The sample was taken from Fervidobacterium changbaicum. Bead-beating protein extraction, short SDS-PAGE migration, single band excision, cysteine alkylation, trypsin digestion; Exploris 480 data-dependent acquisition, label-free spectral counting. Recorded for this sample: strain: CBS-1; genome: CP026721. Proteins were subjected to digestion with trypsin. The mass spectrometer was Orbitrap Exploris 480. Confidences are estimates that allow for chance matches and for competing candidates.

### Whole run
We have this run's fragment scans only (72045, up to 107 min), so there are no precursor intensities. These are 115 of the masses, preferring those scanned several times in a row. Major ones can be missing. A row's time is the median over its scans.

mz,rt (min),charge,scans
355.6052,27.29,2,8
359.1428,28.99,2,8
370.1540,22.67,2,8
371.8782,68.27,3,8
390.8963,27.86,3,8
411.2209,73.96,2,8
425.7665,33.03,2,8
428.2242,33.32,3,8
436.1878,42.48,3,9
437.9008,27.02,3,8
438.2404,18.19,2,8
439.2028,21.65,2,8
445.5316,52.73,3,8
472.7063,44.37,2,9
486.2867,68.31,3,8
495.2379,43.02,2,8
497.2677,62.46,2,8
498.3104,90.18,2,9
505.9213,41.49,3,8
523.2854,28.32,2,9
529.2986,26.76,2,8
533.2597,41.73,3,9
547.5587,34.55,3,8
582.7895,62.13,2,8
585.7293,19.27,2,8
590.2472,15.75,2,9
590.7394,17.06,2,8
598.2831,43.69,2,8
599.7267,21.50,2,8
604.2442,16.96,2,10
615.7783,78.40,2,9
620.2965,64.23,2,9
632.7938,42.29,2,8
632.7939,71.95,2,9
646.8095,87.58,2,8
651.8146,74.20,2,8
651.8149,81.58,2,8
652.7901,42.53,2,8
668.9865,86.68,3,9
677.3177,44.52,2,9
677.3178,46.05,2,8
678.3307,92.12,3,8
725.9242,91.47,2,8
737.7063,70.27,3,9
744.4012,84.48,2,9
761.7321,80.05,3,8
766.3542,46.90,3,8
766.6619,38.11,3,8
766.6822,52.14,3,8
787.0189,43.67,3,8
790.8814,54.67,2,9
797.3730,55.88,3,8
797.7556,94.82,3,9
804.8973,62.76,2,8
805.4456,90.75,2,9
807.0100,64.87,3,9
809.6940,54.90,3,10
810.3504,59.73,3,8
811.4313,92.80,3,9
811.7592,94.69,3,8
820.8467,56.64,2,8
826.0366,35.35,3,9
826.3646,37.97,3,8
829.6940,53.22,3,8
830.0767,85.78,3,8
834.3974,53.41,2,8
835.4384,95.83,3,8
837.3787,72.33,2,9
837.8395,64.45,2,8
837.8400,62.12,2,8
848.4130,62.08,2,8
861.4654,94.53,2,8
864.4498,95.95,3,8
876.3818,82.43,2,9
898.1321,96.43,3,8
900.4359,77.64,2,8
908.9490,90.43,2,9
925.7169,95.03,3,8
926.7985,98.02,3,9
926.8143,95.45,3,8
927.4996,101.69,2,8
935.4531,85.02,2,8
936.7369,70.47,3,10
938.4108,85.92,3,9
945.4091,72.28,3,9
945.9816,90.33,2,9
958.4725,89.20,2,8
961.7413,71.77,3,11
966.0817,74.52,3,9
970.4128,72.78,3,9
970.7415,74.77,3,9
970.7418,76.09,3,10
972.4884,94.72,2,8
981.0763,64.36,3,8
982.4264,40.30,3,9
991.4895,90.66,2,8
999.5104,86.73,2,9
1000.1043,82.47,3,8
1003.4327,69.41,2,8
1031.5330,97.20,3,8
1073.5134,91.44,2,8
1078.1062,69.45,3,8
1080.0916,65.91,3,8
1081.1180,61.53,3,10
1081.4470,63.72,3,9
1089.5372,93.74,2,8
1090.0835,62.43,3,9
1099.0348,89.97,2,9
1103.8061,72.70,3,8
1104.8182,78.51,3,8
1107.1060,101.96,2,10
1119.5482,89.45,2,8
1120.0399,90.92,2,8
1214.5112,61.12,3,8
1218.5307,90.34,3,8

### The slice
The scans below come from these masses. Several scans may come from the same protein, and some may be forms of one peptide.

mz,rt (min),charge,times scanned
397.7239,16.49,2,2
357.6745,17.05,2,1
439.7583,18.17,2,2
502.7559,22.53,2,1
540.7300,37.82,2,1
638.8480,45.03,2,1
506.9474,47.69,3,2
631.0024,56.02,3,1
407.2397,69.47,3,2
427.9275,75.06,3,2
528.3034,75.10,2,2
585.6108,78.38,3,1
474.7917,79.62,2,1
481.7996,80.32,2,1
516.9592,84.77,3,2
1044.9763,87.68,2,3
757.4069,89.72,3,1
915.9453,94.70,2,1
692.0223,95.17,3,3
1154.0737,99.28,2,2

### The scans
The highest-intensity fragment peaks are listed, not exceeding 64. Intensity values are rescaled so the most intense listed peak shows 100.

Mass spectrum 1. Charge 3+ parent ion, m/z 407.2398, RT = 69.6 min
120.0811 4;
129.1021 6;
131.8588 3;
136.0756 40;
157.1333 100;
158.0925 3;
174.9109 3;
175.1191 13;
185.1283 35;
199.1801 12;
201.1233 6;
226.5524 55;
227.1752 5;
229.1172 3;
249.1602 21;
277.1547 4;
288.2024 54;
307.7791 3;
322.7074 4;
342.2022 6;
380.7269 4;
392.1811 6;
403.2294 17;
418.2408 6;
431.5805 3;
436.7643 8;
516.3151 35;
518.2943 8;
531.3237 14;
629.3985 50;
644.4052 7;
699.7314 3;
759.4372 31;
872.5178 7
What each peak is: 175.1191 = y1 +R, 418.2408 = y3 +KD, 531.3237 = y4 +L, 644.4052 = y5 +I, 322.7074 = y5²⁺, 759.4372 = y6 +D, 872.5178 = y7 +L, 436.7643 = y7²⁺, 518.2943 = y8²⁺ +Y, 185.1283 = b2 +AI, 158.0925 = y1-NH3, 157.1333 = a2, 199.1801 = internal-IL-CO, 201.1233 = internal-LD-CO, 227.1752 = internal-IL, 229.1172 = internal-LD, 249.1602 = internal-IY-CO, 277.1547 = internal-IY, 342.2022 = internal-LDI, 392.1811 = internal-YLD, 136.0756 = imm(Y)
Best candidate: AIYLDILKDR (secure, 99%)
Protein: Isoleucine--tRNA ligase (ileS, A0ABX5QSI5)

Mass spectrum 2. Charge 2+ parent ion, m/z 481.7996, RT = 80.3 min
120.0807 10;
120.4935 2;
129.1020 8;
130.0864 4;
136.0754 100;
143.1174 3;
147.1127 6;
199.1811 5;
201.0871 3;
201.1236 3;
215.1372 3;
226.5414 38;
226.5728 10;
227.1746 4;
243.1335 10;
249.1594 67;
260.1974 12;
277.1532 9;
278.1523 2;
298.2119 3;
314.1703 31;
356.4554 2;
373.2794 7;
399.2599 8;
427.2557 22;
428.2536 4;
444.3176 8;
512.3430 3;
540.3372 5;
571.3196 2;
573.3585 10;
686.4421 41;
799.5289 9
What each peak is: 147.1127 = y1 +K, 260.1974 = y2 +I, 373.2794 = y3 +L, 444.3176 = y4 +A, 573.3585 = y5 +E, 686.4421 = y6 +L, 799.5289 = y7 +I, 277.1532 = b2 +YI, 129.1020 = y1-H2O, 130.0864 = y1-NH3, 249.1594 = a2, 199.1811 = internal-IL-CO, 201.0871 = internal-EA, 215.1372 = internal-LE-CO, 227.1746 = internal-IL, 243.1335 = internal-LE, 298.2119 = internal-ALI, 314.1703 = internal-LEA, 427.2557 = internal-ILEA, 136.0754 = imm(Y)
Best candidate: YILEALIK (secure, 99%)
Protein: Isoleucine--tRNA ligase (ileS, A0ABX5QSI5)

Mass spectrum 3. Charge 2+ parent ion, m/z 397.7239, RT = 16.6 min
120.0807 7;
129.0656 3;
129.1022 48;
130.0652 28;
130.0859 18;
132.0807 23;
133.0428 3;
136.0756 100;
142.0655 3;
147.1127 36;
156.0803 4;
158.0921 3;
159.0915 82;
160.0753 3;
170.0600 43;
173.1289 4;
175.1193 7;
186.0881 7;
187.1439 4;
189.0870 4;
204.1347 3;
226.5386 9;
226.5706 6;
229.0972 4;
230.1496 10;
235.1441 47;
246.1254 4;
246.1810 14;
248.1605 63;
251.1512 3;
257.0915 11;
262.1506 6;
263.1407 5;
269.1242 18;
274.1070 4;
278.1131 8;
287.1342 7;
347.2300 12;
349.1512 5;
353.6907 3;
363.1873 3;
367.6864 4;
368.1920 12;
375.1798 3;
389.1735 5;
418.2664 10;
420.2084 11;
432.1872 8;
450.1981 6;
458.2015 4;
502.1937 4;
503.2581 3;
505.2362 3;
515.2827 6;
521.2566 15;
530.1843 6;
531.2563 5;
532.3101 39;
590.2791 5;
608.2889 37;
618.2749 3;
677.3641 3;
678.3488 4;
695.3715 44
What each peak is: 147.1127 = y1 +K, 246.1810 = y2 +V, 347.2300 = y3 +T, 418.2664 = y4 +A, 532.3101 = y5 +N, 695.3715 = y6 +Y, 263.1407 = b2 +VY, 129.1022 = y1-H2O, 130.0859 = y1-NH3, 515.2827 = y5-NH3, 677.3641 = y6-H2O, 678.3488 = y6-NH3, 531.2563 = b5-H2O, 235.1441 = a2, 269.1242 = internal-NAT-H2O, 287.1342 = internal-NAT, 349.1512 = internal-YNA, 450.1981 = internal-YNAT, 136.0756 = imm(Y)
Best candidate: VYNATVK (secure, 99%)
Protein: Isoleucine--tRNA ligase (ileS, A0ABX5QSI5)
Looks chimeric with: WSTGDTK (2+, m/z 397.69): 248.1605 = y2, 363.1873 = y3, 420.2084 = y4, 432.1872 = b4, 521.2566 = y5, 608.2889 = y6

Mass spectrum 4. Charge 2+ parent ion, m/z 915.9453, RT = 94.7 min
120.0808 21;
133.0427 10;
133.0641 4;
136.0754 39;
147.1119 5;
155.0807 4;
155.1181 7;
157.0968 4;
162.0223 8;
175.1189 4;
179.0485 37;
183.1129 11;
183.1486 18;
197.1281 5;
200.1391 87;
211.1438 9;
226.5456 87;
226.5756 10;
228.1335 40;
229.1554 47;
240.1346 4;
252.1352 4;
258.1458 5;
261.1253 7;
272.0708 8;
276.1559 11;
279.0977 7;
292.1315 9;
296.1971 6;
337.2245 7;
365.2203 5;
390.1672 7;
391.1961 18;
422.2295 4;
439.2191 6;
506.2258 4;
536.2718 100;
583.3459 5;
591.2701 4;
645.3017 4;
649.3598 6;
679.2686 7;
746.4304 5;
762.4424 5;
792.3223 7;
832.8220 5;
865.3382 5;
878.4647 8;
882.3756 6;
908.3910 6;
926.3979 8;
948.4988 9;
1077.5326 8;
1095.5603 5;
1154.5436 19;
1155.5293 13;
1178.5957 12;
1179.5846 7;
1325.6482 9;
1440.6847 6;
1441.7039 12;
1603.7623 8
What each peak is: 147.1119 = y1 +K, 276.1559 = y2 +E, 439.2191 = y3 +Y, 536.2718 = y4 +P, 649.3598 = y5 +L, 762.4424 = y6 +L, 948.4988 = y8 +AD, 1077.5326 = y9 +E, 1178.5957 = y10 +T, 1325.6482 = y11 +F, 1440.6847 = y12 +D, 1603.7623 = y13 +Y, 228.1335 = b2 +NL, 391.1961 = b3 +Y, 506.2258 = b4 +D, 258.1458 = y2-H2O, 200.1391 = a2, 183.1486 = internal-LP-CO, 211.1438 = internal-LP, 261.1253 = internal-PY, 279.0977 = internal-YD, 390.1672 = internal-PYE, 120.0808 = imm(F), 136.0754 = imm(Y)
Best candidate: NLYDFTEADLLPYEK (secure, 99%)
Protein: Isoleucine--tRNA ligase (ileS, A0ABX5QSI5)

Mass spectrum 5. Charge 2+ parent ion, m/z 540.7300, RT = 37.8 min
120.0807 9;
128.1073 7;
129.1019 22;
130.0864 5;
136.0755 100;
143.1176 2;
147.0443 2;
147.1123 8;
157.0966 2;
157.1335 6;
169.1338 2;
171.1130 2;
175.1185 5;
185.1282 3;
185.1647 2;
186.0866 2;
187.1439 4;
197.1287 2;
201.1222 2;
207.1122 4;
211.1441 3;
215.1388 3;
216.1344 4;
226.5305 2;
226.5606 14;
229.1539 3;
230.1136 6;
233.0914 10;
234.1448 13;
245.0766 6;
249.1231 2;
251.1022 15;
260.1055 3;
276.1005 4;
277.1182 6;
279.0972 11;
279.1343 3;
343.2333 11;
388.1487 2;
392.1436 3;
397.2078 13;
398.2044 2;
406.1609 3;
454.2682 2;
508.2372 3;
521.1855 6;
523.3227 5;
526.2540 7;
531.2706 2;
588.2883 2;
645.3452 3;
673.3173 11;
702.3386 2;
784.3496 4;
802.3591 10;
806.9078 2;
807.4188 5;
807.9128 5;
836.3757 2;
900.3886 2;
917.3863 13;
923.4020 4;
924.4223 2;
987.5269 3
What each peak is: 147.1123 = y1 +K, 234.1448 = y2 +S, 397.2078 = y3 +Y, 526.2540 = y4 +E, 673.3173 = y5 +F, 802.3591 = y6 +E, 917.3863 = y7 +D, 279.0972 = b2 +YD, 129.1019 = y1-H2O, 130.0864 = y1-NH3, 216.1344 = y2-H2O, 508.2372 = y4-H2O, 784.3496 = y6-H2O, 251.1022 = a2, 245.0766 = internal-DE, 249.1231 = internal-EF-CO, 277.1182 = internal-EF, 388.1487 = internal-EFE-H2O, 392.1436 = internal-DEF, 406.1609 = internal-EFE, 521.1855 = internal-DEFE, 120.0807 = imm(F), 136.0755 = imm(Y)
Best candidate: YDEFEYSK (secure, 99%)
Protein: Isoleucine--tRNA ligase (ileS, A0ABX5QSI5)

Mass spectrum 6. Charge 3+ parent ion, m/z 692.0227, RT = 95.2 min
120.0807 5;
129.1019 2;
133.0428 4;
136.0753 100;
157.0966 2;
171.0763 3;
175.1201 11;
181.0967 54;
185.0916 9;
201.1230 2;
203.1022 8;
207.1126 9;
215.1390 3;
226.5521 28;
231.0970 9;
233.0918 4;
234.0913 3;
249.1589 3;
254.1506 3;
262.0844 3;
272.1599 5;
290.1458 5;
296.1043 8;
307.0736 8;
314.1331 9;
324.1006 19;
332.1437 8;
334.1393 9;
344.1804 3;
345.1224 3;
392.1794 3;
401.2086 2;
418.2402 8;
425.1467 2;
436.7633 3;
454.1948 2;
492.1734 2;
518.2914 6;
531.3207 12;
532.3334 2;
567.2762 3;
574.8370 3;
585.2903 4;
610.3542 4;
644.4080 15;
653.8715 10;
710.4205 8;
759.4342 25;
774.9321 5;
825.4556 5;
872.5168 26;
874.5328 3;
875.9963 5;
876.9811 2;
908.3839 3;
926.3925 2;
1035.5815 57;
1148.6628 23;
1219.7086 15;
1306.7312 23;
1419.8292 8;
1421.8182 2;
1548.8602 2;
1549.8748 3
Against scan 1, the neutral mass is about 854.35 Da heavier. Recurring here: scan 1's y1, y3, y4, y5, y6, y7, y7²⁺ and y8²⁺.
What each peak is: 175.1201 = y1 +R, 290.1458 = y2 +D, 418.2402 = y3 +K, 531.3207 = y4 +L, 644.4080 = y5 +I, 759.4342 = y6 +D, 872.5168 = y7 +L, 436.7633 = y7²⁺, 1035.5815 = y8 +Y, 518.2914 = y8²⁺, 1148.6628 = y9 +I, 574.8370 = y9²⁺, 1219.7086 = y10 +A, 610.3542 = y10²⁺, 1306.7312 = y11 +S, 653.8715 = y11²⁺, 1419.8292 = y12 +L, 710.4205 = y12²⁺, 1548.8602 = y13 +E, 774.9321 = y13²⁺, 825.4556 = y14²⁺ +T, 324.1006 = b2 +YC[Carbamidomethyl], 425.1467 = b3 +T, 926.3925 = b8, 401.2086 = y3-NH3, 908.3839 = b8-H2O, 296.1043 = a2, 185.0916 = internal-TT-H2O, 201.1230 = internal-LS, 203.1022 = internal-TT, 231.0970 = internal-TE, 234.0913 = internal-C[Carbamidomethyl]T-CO, 254.1506 = internal-LSA-H2O, 262.0844 = internal-C[Carbamidomethyl]T, 272.1599 = internal-LSA, 314.1331 = internal-TTE-H2O, 332.1437 = internal-TTE, 344.1804 = internal-TEL, 392.1794 = internal-YLD, 492.1734 = internal-C[Carbamidomethyl]TTE, 133.0428 = imm(C(cam)), 136.0753 = imm(Y), 1549.8748 = y13 iso1
Best candidate: YC[Carbamidomethyl]TTELSAIYLDILKDR (secure, 99%)
Protein: Isoleucine--tRNA ligase (ileS, A0ABX5QSI5)

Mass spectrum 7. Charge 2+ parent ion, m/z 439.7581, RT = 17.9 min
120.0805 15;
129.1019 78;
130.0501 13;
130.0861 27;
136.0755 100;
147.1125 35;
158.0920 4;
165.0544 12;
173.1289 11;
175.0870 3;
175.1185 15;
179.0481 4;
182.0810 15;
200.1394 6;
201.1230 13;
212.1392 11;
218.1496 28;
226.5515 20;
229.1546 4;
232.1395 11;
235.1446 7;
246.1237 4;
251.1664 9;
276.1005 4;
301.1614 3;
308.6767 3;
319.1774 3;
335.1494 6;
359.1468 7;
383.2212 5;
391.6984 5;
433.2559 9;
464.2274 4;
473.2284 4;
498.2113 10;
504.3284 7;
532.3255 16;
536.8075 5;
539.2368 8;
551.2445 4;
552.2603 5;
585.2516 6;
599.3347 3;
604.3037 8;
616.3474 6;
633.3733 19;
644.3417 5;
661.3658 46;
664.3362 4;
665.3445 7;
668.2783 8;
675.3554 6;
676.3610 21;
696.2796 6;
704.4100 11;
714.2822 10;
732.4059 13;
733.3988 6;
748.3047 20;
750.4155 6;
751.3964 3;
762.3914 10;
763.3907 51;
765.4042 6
What each peak is: 147.1125 = y1 +K, 218.1496 = y2 +A, 433.2559 = b3 +RLY, 532.3255 = b4 +V, 661.3658 = b5 +E, 732.4059 = b6 +A, 129.1019 = y1-H2O, 130.0861 = y1-NH3, 200.1394 = y2-H2O, 201.1230 = y2-NH3, 644.3417 = b5-NH3, 504.3284 = a4, 633.3733 = a5, 704.4100 = a6, 136.0755 = imm(Y)
Best candidate: RLYVEAK (probable, 90%)
Protein: Isoleucine--tRNA ligase (ileS, A0ABX5QSI5)

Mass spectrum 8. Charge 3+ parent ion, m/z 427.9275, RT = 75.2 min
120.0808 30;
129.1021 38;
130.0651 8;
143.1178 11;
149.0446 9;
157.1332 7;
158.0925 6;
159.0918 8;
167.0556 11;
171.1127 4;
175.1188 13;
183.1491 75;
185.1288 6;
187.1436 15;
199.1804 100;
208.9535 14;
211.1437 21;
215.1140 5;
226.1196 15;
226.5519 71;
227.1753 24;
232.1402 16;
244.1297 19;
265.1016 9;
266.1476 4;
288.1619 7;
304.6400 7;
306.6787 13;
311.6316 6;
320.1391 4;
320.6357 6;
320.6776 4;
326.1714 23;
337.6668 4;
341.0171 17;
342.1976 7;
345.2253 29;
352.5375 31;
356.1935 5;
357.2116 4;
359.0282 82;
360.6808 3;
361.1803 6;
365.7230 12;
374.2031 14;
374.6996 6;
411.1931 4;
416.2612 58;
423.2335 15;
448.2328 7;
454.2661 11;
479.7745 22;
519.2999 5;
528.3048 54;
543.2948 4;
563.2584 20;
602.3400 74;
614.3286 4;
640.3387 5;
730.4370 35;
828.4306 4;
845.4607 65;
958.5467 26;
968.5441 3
What each peak is: 175.1188 = y1 +R, 232.1402 = y2 +G, 345.2253 = y3 +L, 416.2612 = y4 +A, 602.3400 = y5 +W, 730.4370 = y6 +K, 365.7230 = y6²⁺, 845.4607 = y7 +D, 423.2335 = y7²⁺, 958.5467 = y8 +L, 479.7745 = y8²⁺, 528.3048 = y9²⁺ +P, 352.5375 = y9³⁺, 227.1753 = b2 +LL, 158.0925 = y1-NH3, 215.1140 = y2-NH3, 357.2116 = y6-NH3²⁺, 828.4306 = y7-NH3, 519.2999 = y9-H2O²⁺, 199.1804 = a2, 143.1178 = internal-LG-CO, 157.1332 = internal-AL-CO, 171.1127 = internal-LG, 183.1491 = internal-LP-CO, 185.1288 = internal-AL, 211.1437 = internal-LP, 244.1297 = internal-DK, 326.1714 = internal-PLD, 454.2661 = internal-PLDK, 543.2948 = internal-LDKW, 159.0918 = imm(W)
Best candidate: LLPLDKWALGR (secure, 99%)
Protein: Isoleucine--tRNA ligase (ileS, A0ABX5QSI5)

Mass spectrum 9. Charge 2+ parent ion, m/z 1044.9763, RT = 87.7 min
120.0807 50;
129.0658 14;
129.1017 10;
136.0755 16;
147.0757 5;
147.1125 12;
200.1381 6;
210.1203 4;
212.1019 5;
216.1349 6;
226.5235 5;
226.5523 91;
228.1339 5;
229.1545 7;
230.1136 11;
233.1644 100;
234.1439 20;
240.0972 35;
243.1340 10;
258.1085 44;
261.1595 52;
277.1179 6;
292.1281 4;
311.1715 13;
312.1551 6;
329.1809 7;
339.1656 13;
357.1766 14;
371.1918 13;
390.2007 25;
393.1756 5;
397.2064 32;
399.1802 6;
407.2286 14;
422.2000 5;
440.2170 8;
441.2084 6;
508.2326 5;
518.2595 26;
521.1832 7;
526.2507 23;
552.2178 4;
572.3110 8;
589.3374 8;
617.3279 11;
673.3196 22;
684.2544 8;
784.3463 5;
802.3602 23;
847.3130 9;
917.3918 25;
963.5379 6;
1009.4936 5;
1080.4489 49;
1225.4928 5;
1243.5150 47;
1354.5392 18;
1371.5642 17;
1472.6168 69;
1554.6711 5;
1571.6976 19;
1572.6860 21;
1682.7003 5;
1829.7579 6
Against scan 5, this peptide measures about 1008.49 Da heavier. The peaks in common include scan 5's y1, y2, y3, y4, y5, y6 and y7.
What each peak is: 147.1125 = y1 +K, 234.1439 = y2 +S, 397.2064 = y3 +Y, 526.2507 = y4 +E, 673.3196 = y5 +F, 802.3602 = y6 +E, 917.3918 = y7 +D, 1080.4489 = y8 +Y, 1243.5150 = y9 +Y, 1371.5642 = y10 +Q, 1472.6168 = y11 +T, 1571.6976 = y12 +V, 261.1595 = b2 +FI, 390.2007 = b3 +E, 518.2595 = b4 +Q, 617.3279 = b5 +V, 1009.4936 = b8 +TQY, 129.1017 = y1-H2O, 216.1349 = y2-H2O, 508.2326 = y4-H2O, 784.3463 = y6-H2O, 1225.4928 = y9-H2O, 1354.5392 = y10-NH3, 1554.6711 = y12-NH3, 1682.7003 = y13-NH3, 233.1644 = a2, 589.3374 = a5, 200.1381 = internal-QV-CO, 212.1019 = internal-TQ-H2O, 228.1339 = internal-QV, 230.1136 = internal-TQ, 240.0972 = internal-EQ-H2O, 243.1340 = internal-IE, 258.1085 = internal-EQ, 277.1179 = internal-EF, 292.1281 = internal-QY, 311.1715 = internal-QVT-H2O, 329.1809 = internal-QVT, 339.1656 = internal-EQV-H2O, 357.1766 = internal-EQV, 371.1918 = internal-IEQ, 393.1756 = internal-TQY, 521.1832 = internal-DEFE, 120.0807 = imm(F), 136.0755 = imm(Y)
Best candidate: FIEQVTQYYDEFEYSK (secure, 99%)
Protein: Isoleucine--tRNA ligase (ileS, A0ABX5QSI5)

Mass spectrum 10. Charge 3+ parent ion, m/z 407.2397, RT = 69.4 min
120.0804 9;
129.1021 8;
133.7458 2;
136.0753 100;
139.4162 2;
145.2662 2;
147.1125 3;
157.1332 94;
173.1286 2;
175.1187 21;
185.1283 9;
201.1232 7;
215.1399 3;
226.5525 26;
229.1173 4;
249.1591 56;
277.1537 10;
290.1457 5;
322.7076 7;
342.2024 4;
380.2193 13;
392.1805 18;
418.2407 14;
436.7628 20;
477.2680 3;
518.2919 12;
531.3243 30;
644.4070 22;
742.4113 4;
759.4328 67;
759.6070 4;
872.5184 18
The same precursor as scan 1 and at about the same time. The peaks in common include that scan's y3, y4, y5, y5²⁺, y6, y7, y7²⁺ and y8²⁺.
What each peak is: 175.1187 = y1 +R, 290.1457 = y2 +D, 418.2407 = y3 +K, 531.3243 = y4 +L, 644.4070 = y5 +I, 322.7076 = y5²⁺, 759.4328 = y6 +D, 380.2193 = y6²⁺, 872.5184 = y7 +L, 436.7628 = y7²⁺, 518.2919 = y8²⁺ +Y, 185.1283 = b2 +AI, 742.4113 = y6-NH3, 157.1332 = a2, 201.1232 = internal-LD-CO, 229.1173 = internal-LD, 249.1591 = internal-IY-CO, 277.1537 = internal-IY, 342.2024 = internal-LDI, 392.1805 = internal-YLD, 136.0753 = imm(Y)
Best candidate: AIYLDILKDR (secure, 99%)
Protein: Isoleucine--tRNA ligase (ileS, A0ABX5QSI5)

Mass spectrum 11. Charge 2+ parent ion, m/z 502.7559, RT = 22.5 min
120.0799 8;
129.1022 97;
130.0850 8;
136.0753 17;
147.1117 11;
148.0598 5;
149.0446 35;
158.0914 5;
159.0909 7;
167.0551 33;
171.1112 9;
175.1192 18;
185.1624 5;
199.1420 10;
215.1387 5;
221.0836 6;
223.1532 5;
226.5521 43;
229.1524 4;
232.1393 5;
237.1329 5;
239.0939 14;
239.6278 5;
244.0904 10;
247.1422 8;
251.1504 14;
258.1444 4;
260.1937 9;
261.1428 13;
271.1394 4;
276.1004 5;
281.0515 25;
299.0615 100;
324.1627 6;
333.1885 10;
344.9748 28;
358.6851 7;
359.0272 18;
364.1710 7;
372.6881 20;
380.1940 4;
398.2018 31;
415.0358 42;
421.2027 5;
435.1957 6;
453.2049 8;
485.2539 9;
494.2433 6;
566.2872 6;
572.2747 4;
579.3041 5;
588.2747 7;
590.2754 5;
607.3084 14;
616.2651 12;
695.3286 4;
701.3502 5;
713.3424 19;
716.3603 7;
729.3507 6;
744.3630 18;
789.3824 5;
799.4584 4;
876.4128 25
What each peak is: 148.0598 = y1 +E, 261.1428 = y2 +L, 398.2018 = y3 +H, 713.3424 = y6 +ESV, 876.4128 = y7 +Y, 421.2027 = b3 +KYE, 607.3084 = b5 +SV, 744.3630 = b6 +H, 372.6881 = b6²⁺, 380.1940 = y3-H2O, 566.2872 = y5-H2O, 695.3286 = y6-H2O, 590.2754 = b5-NH3, 364.1710 = b6-NH3²⁺, 494.2433 = p-NH3²⁺, 324.1627 = internal-SVH, 453.2049 = internal-ESVH, 136.0753 = imm(Y)
Best candidate: KYESVHLE (secure, 99%)
Protein: Isoleucine--tRNA ligase (ileS, A0ABX5QSI5)

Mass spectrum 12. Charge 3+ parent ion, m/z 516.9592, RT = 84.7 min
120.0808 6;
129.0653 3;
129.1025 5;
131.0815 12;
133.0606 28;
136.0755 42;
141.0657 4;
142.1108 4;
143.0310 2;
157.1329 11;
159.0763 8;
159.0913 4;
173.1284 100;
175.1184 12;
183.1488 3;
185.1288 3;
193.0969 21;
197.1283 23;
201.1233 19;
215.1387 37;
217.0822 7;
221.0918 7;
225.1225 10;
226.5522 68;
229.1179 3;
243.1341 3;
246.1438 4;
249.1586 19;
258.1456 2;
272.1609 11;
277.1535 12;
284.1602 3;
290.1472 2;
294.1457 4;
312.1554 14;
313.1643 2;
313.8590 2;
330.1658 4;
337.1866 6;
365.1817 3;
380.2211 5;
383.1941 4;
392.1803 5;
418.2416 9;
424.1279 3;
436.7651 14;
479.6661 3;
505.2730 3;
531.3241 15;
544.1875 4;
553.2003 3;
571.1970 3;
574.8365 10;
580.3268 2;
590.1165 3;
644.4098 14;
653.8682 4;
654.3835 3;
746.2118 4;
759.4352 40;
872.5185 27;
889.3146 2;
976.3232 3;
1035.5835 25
Against scan 1, this peptide measures about 329.16 Da heavier. Recurring here: that scan's y1, y3, y4, y5, y6, y7 and y7²⁺.
What each peak is: 175.1184 = y1 +R, 290.1472 = y2 +D, 418.2416 = y3 +K, 531.3241 = y4 +L, 644.4098 = y5 +I, 759.4352 = y6 +D, 380.2211 = y6²⁺, 872.5185 = y7 +L, 436.7651 = y7²⁺, 1035.5835 = y8 +Y, 574.8365 = y9²⁺ +I, 653.8682 = y11²⁺ +SA, 243.1341 = b2 +EL, 330.1658 = b3 +S, 225.1225 = b2-H2O, 312.1554 = b3-H2O, 383.1941 = b4-H2O, 215.1387 = a2, 272.1609 = internal-LSA, 392.1803 = internal-YLD, 136.0755 = imm(Y)
Best candidate: ELSAIYLDILKDR (secure, 99%)
Protein: Isoleucine--tRNA ligase (ileS, A0ABX5QSI5)

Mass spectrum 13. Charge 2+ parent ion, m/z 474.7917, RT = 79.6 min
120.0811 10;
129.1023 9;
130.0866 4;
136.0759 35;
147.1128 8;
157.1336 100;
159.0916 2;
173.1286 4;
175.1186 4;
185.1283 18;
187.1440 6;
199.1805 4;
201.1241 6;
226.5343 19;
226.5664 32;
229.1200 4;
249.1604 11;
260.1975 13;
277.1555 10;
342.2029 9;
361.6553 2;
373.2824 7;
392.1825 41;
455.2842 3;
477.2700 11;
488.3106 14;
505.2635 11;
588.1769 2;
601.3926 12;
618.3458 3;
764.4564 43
Compared with scan 10, the neutral mass is about 271.13 Da lighter. The peaks in common include that scan's b2. Shifted by that mass: scan 10's y3 to 147.1128 (y1 here), y4 to 260.1975 (y2 here), y5 to 373.2824 (y3 here), y6 to 488.3106 (y4 here), y7 to 601.3926 (y5 here).
What each peak is: 147.1128 = y1 +K, 260.1975 = y2 +L, 373.2824 = y3 +I, 488.3106 = y4 +D, 601.3926 = y5 +L, 764.4564 = y6 +Y, 185.1283 = b2 +AI, 129.1023 = y1-H2O, 130.0866 = y1-NH3, 157.1336 = a2, 201.1241 = internal-LD-CO, 229.1200 = internal-LD, 249.1604 = internal-IY-CO, 277.1555 = internal-IY, 342.2029 = internal-LDI, 392.1825 = internal-YLD, 455.2842 = internal-LDIL, 505.2635 = internal-IYLD, 136.0759 = imm(Y)
Best candidate: AIYLDILK (secure, 99%)
Protein: Isoleucine--tRNA ligase (ileS, A0ABX5QSI5)

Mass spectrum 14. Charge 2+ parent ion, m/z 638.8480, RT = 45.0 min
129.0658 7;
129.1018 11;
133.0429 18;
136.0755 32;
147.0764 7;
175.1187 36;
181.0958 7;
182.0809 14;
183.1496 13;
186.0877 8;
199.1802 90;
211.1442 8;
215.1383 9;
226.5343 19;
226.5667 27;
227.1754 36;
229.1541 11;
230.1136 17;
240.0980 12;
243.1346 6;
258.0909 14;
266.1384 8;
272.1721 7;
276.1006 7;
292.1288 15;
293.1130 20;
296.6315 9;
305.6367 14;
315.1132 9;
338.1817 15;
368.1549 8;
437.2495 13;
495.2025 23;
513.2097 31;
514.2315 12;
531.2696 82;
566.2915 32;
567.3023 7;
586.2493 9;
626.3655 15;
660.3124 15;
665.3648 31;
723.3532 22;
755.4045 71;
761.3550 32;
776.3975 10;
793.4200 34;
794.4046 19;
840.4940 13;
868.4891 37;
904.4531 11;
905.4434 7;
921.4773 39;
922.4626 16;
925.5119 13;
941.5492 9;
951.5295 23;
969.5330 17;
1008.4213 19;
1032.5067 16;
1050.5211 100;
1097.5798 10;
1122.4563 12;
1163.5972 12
What each peak is: 175.1187 = y1 +R, 338.1817 = y2 +Y, 437.2495 = y3 +V, 566.2915 = y4 +E, 665.3648 = y5 +V, 793.4200 = y6 +Q, 921.4773 = y7 +Q, 1050.5211 = y8 +E, 1163.5972 = y9 +I, 227.1754 = b2 +II, 776.3975 = y6-NH3, 904.4531 = y7-NH3, 1032.5067 = y8-H2O, 199.1802 = a2, 136.0755 = imm(Y)
Best candidate: IIEQQVEVYR (secure, 99%)
Protein: Isoleucine--tRNA ligase (ileS, A0ABX5QSI5)

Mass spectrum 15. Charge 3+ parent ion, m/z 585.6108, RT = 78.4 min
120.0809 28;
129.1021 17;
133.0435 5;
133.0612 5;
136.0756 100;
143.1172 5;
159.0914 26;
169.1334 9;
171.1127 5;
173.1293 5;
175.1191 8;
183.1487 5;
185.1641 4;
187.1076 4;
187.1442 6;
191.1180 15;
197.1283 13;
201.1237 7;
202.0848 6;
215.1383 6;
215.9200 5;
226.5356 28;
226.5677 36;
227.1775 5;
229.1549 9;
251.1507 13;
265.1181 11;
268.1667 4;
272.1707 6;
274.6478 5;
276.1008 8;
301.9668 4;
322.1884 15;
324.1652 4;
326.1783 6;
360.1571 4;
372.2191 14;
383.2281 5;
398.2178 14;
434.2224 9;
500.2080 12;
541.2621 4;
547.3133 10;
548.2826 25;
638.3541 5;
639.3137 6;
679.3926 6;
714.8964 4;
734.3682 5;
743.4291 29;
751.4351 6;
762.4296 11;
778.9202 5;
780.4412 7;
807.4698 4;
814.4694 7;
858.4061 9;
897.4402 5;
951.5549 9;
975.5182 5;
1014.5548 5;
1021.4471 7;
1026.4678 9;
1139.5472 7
What each peak is: 175.1191 = y1 +R, 322.1884 = y2 +F, 548.2826 = y4 +PE, 274.6478 = y4²⁺, 734.3682 = y5 +W, 897.4402 = y6 +Y, 1026.4678 = y7 +E, 1139.5472 = y8 +L, 858.4061 = b7, 1021.4471 = b8 +Y, 265.1181 = a2, 324.1652 = internal-SVH, 120.0809 = imm(F), 136.0756 = imm(Y), 159.0914 = imm(W)
Best candidate: YESVHLEYWPEFR (secure, 99%)
Protein: Isoleucine--tRNA ligase (ileS, A0ABX5QSI5)

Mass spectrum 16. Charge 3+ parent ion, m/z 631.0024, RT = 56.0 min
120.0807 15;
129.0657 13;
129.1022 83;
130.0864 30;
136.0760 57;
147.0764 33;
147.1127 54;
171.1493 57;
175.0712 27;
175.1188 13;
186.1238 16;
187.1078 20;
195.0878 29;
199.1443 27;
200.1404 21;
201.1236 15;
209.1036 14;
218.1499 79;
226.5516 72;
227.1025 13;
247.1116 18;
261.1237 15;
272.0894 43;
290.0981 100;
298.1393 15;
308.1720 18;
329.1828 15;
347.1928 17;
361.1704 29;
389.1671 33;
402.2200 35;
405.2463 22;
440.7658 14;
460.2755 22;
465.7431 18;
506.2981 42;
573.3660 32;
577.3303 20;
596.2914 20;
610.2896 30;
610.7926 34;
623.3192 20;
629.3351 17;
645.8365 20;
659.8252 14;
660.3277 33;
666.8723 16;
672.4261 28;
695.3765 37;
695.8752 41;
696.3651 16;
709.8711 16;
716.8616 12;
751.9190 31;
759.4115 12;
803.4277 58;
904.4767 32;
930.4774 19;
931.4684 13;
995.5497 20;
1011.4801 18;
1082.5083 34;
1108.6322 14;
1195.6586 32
What each peak is: 147.1127 = y1 +K, 218.1499 = y2 +A, 347.1928 = y3 +E, 460.2755 = y4 +I, 573.3660 = y5 +I, 672.4261 = y6 +V, 405.2463 = y7²⁺ +H, 440.7658 = y8²⁺ +A, 995.5497 = y9 +D, 1108.6322 = y10 +L, 1195.6586 = y11 +S, 666.8723 = y12²⁺ +H, 695.3765 = y13²⁺ +G, 751.9190 = y14²⁺ +I, 175.0712 = b2 +SS, 290.0981 = b3 +D, 389.1671 = b4 +V, 1011.4801 = b10, 1082.5083 = b11 +A, 610.2896 = b12²⁺ +H, 659.8252 = b13²⁺ +V, 129.1022 = y1-H2O, 130.0864 = y1-NH3, 200.1404 = y2-H2O, 201.1236 = y2-NH3, 329.1828 = y3-H2O, 272.0894 = b3-H2O, 147.0764 = a2, 361.1704 = a4, 195.0878 = internal-GH, 209.1036 = internal-AH, 308.1720 = internal-IGH, 610.7926 = b12²⁺ iso1, 695.8752 = y13²⁺ iso1
Best candidate: SSDVIGHSLDAHVIIEAK (secure, 99%)
Protein: Isoleucine--tRNA ligase (ileS, A0ABX5QSI5)

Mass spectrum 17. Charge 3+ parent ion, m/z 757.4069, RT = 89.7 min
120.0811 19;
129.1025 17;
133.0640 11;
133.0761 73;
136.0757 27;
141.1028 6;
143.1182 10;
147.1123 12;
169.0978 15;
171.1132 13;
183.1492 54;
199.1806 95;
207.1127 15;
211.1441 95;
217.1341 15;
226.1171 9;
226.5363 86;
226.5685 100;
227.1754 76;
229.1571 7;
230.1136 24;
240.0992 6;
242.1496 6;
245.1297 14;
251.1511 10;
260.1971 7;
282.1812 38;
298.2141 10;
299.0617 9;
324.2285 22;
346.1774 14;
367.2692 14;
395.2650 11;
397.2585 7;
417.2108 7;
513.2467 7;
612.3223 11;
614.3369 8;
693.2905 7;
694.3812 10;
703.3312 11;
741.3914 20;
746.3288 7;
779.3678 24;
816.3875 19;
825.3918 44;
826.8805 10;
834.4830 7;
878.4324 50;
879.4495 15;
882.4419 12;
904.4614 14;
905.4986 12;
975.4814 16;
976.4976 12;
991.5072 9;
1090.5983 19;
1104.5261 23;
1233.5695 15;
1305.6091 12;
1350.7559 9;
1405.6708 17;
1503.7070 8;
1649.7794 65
What each peak is: 147.1123 = y1 +K, 260.1971 = y2 +L, 397.2585 = y3 +H, 741.3914 = y6 +QES, 904.4614 = y7 +Y, 975.4814 = y8 +A, 1104.5261 = y9 +E, 1233.5695 = y10 +E, 1405.6708 = y12 +TA, 703.3312 = y12²⁺, 1649.7794 = y14 +PF, 825.3918 = y14²⁺, 227.1754 = b2 +IL, 298.2141 = b3 +A, 395.2650 = b4 +P, 129.1025 = y1-H2O, 816.3875 = y14-H2O²⁺, 199.1806 = a2, 367.2692 = a4, 282.1812 = internal-LAP, 324.2285 = internal-PII, 346.1774 = internal-PFT, 417.2108 = internal-PFTA, 120.0811 = imm(F), 136.0757 = imm(Y)
Best candidate: ILAPIIPFTAEEAYQESHLK (secure, 99%)
Protein: Isoleucine--tRNA ligase (ileS, A0ABX5QSI5)

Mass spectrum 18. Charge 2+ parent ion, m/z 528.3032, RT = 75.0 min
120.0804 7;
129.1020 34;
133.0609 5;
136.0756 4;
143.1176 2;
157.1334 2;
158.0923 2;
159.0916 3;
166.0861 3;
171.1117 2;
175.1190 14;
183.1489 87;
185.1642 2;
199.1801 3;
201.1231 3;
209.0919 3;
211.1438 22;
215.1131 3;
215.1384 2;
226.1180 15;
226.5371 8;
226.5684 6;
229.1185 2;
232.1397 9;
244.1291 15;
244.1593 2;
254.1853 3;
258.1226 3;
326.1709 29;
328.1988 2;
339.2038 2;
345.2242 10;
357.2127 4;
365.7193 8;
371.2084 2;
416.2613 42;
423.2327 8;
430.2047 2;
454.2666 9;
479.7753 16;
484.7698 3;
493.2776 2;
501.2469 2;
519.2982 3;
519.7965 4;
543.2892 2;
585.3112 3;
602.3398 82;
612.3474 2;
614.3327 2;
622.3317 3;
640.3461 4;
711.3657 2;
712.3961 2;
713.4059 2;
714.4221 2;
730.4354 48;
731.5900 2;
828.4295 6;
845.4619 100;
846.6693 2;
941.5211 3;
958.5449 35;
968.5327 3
Relative to scan 8, the neutral mass is about 226.17 Da lighter. Shared peaks include scan 8's y4, y5, y6, y6²⁺, y7, y7²⁺, y8 and y8²⁺.
What each peak is: 175.1190 = y1 +R, 232.1397 = y2 +G, 345.2242 = y3 +L, 416.2613 = y4 +A, 602.3398 = y5 +W, 730.4354 = y6 +K, 365.7193 = y6²⁺, 845.4619 = y7 +D, 423.2327 = y7²⁺, 958.5449 = y8 +L, 479.7753 = y8²⁺, 211.1438 = b2 +PL, 326.1709 = b3 +D, 454.2666 = b4 +K, 640.3461 = b5 +W, 158.0923 = y1-NH3, 215.1131 = y2-NH3, 328.1988 = y3-NH3, 585.3112 = y5-NH3, 713.4059 = y6-NH3, 828.4295 = y7-NH3, 941.5211 = y8-NH3, 622.3317 = b5-H2O, 183.1489 = a2, 612.3474 = a5, 519.2982 = p-H2O²⁺, 143.1176 = internal-LG-CO, 171.1117 = internal-LG, 201.1231 = internal-LD-CO, 229.1185 = internal-LD, 244.1291 = internal-DK, 258.1226 = internal-WA, 357.2127 = internal-LDK, 371.2084 = internal-WAL, 430.2047 = internal-DKW, 501.2469 = internal-DKWA, 543.2892 = internal-LDKW, 159.0916 = imm(W), 519.7965 = p-H2O²⁺ iso1
Best candidate: PLDKWALGR (secure, 99%)
Protein: Isoleucine--tRNA ligase (ileS, A0ABX5QSI5)

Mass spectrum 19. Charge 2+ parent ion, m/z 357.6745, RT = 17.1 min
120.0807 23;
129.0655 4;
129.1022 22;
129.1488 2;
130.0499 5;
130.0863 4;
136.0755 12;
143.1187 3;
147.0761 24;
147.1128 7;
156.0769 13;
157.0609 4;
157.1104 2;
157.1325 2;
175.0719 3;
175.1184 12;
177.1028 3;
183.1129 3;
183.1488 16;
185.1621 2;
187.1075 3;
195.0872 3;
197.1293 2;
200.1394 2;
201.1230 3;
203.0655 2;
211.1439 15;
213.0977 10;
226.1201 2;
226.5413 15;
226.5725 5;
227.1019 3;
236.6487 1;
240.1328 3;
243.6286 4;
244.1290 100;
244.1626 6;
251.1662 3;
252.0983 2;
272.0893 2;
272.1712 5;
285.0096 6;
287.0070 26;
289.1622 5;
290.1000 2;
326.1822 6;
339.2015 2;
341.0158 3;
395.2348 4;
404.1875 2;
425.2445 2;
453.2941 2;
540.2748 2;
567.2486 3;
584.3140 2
What each peak is: 156.0769 = y1 +H, 213.0977 = y2 +G, 326.1822 = y3 +I, 425.2445 = y4 +V, 540.2748 = y5 +D, 175.0719 = b2 +SS, 290.1000 = b3 +D, 195.0872 = y2-H2O, 157.0609 = b2-H2O, 272.0893 = b3-H2O, 147.0761 = a2
Best candidate: SSDVIGH (favoured, 65%); none of these (outside chance, 35%)
Protein: Isoleucine--tRNA ligase (ileS, A0ABX5QSI5), if the peptide is right

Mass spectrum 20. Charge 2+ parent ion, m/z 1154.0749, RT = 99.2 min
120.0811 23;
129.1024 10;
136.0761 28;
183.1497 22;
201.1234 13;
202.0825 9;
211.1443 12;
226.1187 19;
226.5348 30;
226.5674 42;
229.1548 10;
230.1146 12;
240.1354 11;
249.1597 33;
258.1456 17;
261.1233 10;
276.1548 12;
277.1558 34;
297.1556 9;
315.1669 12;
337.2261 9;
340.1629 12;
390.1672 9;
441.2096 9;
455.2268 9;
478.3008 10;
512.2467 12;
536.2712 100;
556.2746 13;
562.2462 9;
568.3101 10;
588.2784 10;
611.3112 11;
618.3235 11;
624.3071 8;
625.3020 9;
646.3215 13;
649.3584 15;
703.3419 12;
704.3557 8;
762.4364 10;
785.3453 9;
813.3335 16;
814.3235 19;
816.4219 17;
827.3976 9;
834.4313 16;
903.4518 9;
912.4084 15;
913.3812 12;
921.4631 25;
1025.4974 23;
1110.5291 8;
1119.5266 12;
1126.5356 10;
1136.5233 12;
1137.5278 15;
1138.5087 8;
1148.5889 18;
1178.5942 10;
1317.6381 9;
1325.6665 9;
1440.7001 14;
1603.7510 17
Against scan 4, the neutral mass is about 476.26 Da heavier. Shared peaks include scan 4's y2, y4, y5, y6, y10, y11, y12 and y13.
What each peak is: 276.1548 = y2 +EK, 536.2712 = y4 +PY, 649.3584 = y5 +L, 762.4364 = y6 +L, 1178.5942 = y10, 1325.6665 = y11 +F, 1440.7001 = y12 +D, 1603.7510 = y13 +Y, 277.1558 = b2 +YL, 129.1024 = y1-H2O, 258.1456 = y2-H2O, 249.1597 = a2, 297.1556 = internal-LSN-H2O, 315.1669 = internal-LSN, 390.1672 = internal-PYE, 120.0811 = imm(F), 136.0761 = imm(Y)
Best candidate: YLLSNLYDFTEADLLPYEK (secure, 99%)
Protein: Isoleucine--tRNA ligase (ileS, A0ABX5QSI5)

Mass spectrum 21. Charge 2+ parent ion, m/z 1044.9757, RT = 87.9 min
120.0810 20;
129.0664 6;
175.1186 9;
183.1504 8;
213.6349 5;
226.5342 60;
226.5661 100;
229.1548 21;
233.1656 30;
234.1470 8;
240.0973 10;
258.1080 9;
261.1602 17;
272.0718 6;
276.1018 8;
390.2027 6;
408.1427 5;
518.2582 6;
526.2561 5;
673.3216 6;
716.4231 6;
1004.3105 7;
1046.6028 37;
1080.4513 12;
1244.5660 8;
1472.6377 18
Same precursor as scan 9 and at about the same time. Recurring here: that scan's b2, b3, b4, y2, y4, y5, y8 and y11.
What each peak is: 234.1470 = y2 +SK, 526.2561 = y4 +EY, 673.3216 = y5 +F, 1080.4513 = y8 +YDE, 1472.6377 = y11 +TQY, 261.1602 = b2 +FI, 390.2027 = b3 +E, 518.2582 = b4 +Q, 233.1656 = a2, 408.1427 = internal-YDE, 120.0810 = imm(F)
Best candidate: FIEQVTQYYDEFEYSK (secure, 99%)
Protein: Isoleucine--tRNA ligase (ileS, A0ABX5QSI5)

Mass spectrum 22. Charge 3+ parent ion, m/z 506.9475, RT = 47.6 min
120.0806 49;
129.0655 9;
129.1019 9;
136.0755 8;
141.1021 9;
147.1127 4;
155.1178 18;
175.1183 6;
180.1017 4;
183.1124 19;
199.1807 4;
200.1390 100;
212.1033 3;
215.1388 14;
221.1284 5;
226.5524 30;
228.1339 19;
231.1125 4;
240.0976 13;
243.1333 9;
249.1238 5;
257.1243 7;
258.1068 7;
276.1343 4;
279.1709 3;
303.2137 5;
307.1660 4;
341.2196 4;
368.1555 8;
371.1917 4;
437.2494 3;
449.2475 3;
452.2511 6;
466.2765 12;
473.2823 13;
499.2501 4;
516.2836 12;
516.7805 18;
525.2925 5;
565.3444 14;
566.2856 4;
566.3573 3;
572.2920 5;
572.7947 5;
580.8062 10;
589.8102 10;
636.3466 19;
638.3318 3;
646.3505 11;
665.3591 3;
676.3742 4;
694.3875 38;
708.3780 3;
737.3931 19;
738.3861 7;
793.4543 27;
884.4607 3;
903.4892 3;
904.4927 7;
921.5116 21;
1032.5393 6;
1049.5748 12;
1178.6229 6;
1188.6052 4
What each peak is: 147.1127 = y1 +K, 303.2137 = y2 +R, 466.2765 = y3 +Y, 565.3444 = y4 +V, 694.3875 = y5 +E, 793.4543 = y6 +V, 921.5116 = y7 +Q, 1049.5748 = y8 +Q, 525.2925 = y8²⁺, 1178.6229 = y9 +E, 589.8102 = y9²⁺, 646.3505 = y10²⁺ +I, 228.1339 = b2 +NI, 341.2196 = b3 +I, 129.1019 = y1-H2O, 449.2475 = y3-NH3, 676.3742 = y5-H2O, 904.4927 = y7-NH3, 1032.5393 = y8-NH3, 516.2836 = y8-H2O²⁺, 516.7805 = y8-NH3²⁺, 580.8062 = y9-H2O²⁺, 452.2511 = b4-H2O, 200.1390 = a2, 215.1388 = internal-IE-CO, 240.0976 = internal-EQ-H2O, 243.1333 = internal-IE, 257.1243 = internal-QQ, 258.1068 = internal-EQ, 371.1917 = internal-IEQ, 499.2501 = internal-IEQQ, 136.0755 = imm(Y)
Best candidate: NIIEQQVEVYRK (secure, 99%)
Protein: Isoleucine--tRNA ligase (ileS, A0ABX5QSI5)

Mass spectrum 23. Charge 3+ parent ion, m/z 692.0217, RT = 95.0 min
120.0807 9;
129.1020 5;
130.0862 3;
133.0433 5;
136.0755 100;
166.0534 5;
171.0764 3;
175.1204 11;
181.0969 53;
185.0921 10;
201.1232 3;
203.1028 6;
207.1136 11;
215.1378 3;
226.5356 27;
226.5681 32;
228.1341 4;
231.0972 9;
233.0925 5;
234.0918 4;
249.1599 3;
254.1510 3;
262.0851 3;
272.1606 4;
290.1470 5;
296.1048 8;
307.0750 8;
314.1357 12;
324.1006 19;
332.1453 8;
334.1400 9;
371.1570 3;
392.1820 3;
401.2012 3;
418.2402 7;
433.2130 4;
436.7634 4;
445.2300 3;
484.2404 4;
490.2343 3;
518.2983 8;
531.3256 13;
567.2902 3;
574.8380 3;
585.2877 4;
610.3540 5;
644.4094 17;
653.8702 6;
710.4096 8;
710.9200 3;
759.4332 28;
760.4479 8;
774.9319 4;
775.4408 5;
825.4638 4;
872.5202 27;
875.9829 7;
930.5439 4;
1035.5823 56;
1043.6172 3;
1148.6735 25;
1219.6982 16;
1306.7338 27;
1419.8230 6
Same precursor as scan 6 and at about the same time. Recurring here: that scan's y10, y10²⁺, y11, y11²⁺, y12, y12²⁺, y13²⁺ and y14²⁺.
What each peak is: 175.1204 = y1 +R, 290.1470 = y2 +D, 418.2402 = y3 +K, 531.3256 = y4 +L, 644.4094 = y5 +I, 759.4332 = y6 +D, 872.5202 = y7 +L, 436.7634 = y7²⁺, 1035.5823 = y8 +Y, 518.2983 = y8²⁺, 1148.6735 = y9 +I, 574.8380 = y9²⁺, 1219.6982 = y10 +A, 610.3540 = y10²⁺, 1306.7338 = y11 +S, 653.8702 = y11²⁺, 1419.8230 = y12 +L, 710.4096 = y12²⁺, 774.9319 = y13²⁺ +E, 825.4638 = y14²⁺ +T, 875.9829 = y15²⁺ +T, 324.1006 = b2 +YC[Carbamidomethyl], 296.1048 = a2, 185.0921 = internal-TT-H2O, 201.1232 = internal-LS, 203.1028 = internal-TT, 231.0972 = internal-TE, 234.0918 = internal-C[Carbamidomethyl]T-CO, 254.1510 = internal-LSA-H2O, 262.0851 = internal-C[Carbamidomethyl]T, 272.1606 = internal-LSA, 314.1357 = internal-TTE-H2O, 332.1453 = internal-TTE, 392.1820 = internal-YLD, 401.2012 = internal-ELSA, 445.2300 = internal-TTEL, 133.0433 = imm(C(cam)), 136.0755 = imm(Y)
Best candidate: YC[Carbamidomethyl]TTELSAIYLDILKDR (secure, 99%)
Protein: Isoleucine--tRNA ligase (ileS, A0ABX5QSI5)

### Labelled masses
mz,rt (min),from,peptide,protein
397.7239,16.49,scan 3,VYNATVK,ileS
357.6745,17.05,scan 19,SSDVIGH (uncertain),"ileS, if the peptide is right"
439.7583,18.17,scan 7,RLYVEAK,ileS
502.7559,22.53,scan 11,KYESVHLE,ileS
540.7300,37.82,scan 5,YDEFEYSK,ileS
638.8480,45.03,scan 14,IIEQQVEVYR,ileS
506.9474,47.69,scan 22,NIIEQQVEVYRK,ileS
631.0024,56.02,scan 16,SSDVIGHSLDAHVIIEAK,ileS
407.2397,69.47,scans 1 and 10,AIYLDILKDR,ileS
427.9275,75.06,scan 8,LLPLDKWALGR,ileS
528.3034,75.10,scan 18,PLDKWALGR,ileS
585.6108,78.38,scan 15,YESVHLEYWPEFR,ileS
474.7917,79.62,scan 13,AIYLDILK,ileS
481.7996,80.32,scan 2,YILEALIK,ileS
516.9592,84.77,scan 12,ELSAIYLDILKDR,ileS
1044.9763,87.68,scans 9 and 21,FIEQVTQYYDEFEYSK,ileS
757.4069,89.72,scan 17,ILAPIIPFTAEEAYQESHLK,ileS
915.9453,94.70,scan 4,NLYDFTEADLLPYEK,ileS
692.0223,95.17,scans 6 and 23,YC[Carbamidomethyl]TTELSAIYLDILKDR,ileS
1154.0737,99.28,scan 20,YLLSNLYDFTEADLLPYEK,ileS

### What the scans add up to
- Scans 1, 2, 3, 4, 5, 6, 7, 8, 9, 10, 11, 12, 13, 14, 15, 16, 17, 18, 20, 21, 22 and 23: 19 peptides of Isoleucine--tRNA ligase (ileS, A0ABX5QSI5). These scans cover residues 631-642, 649-678, 682-727, 741-782 and 813-830 of its 912 residues. Scan 19 may belong here too.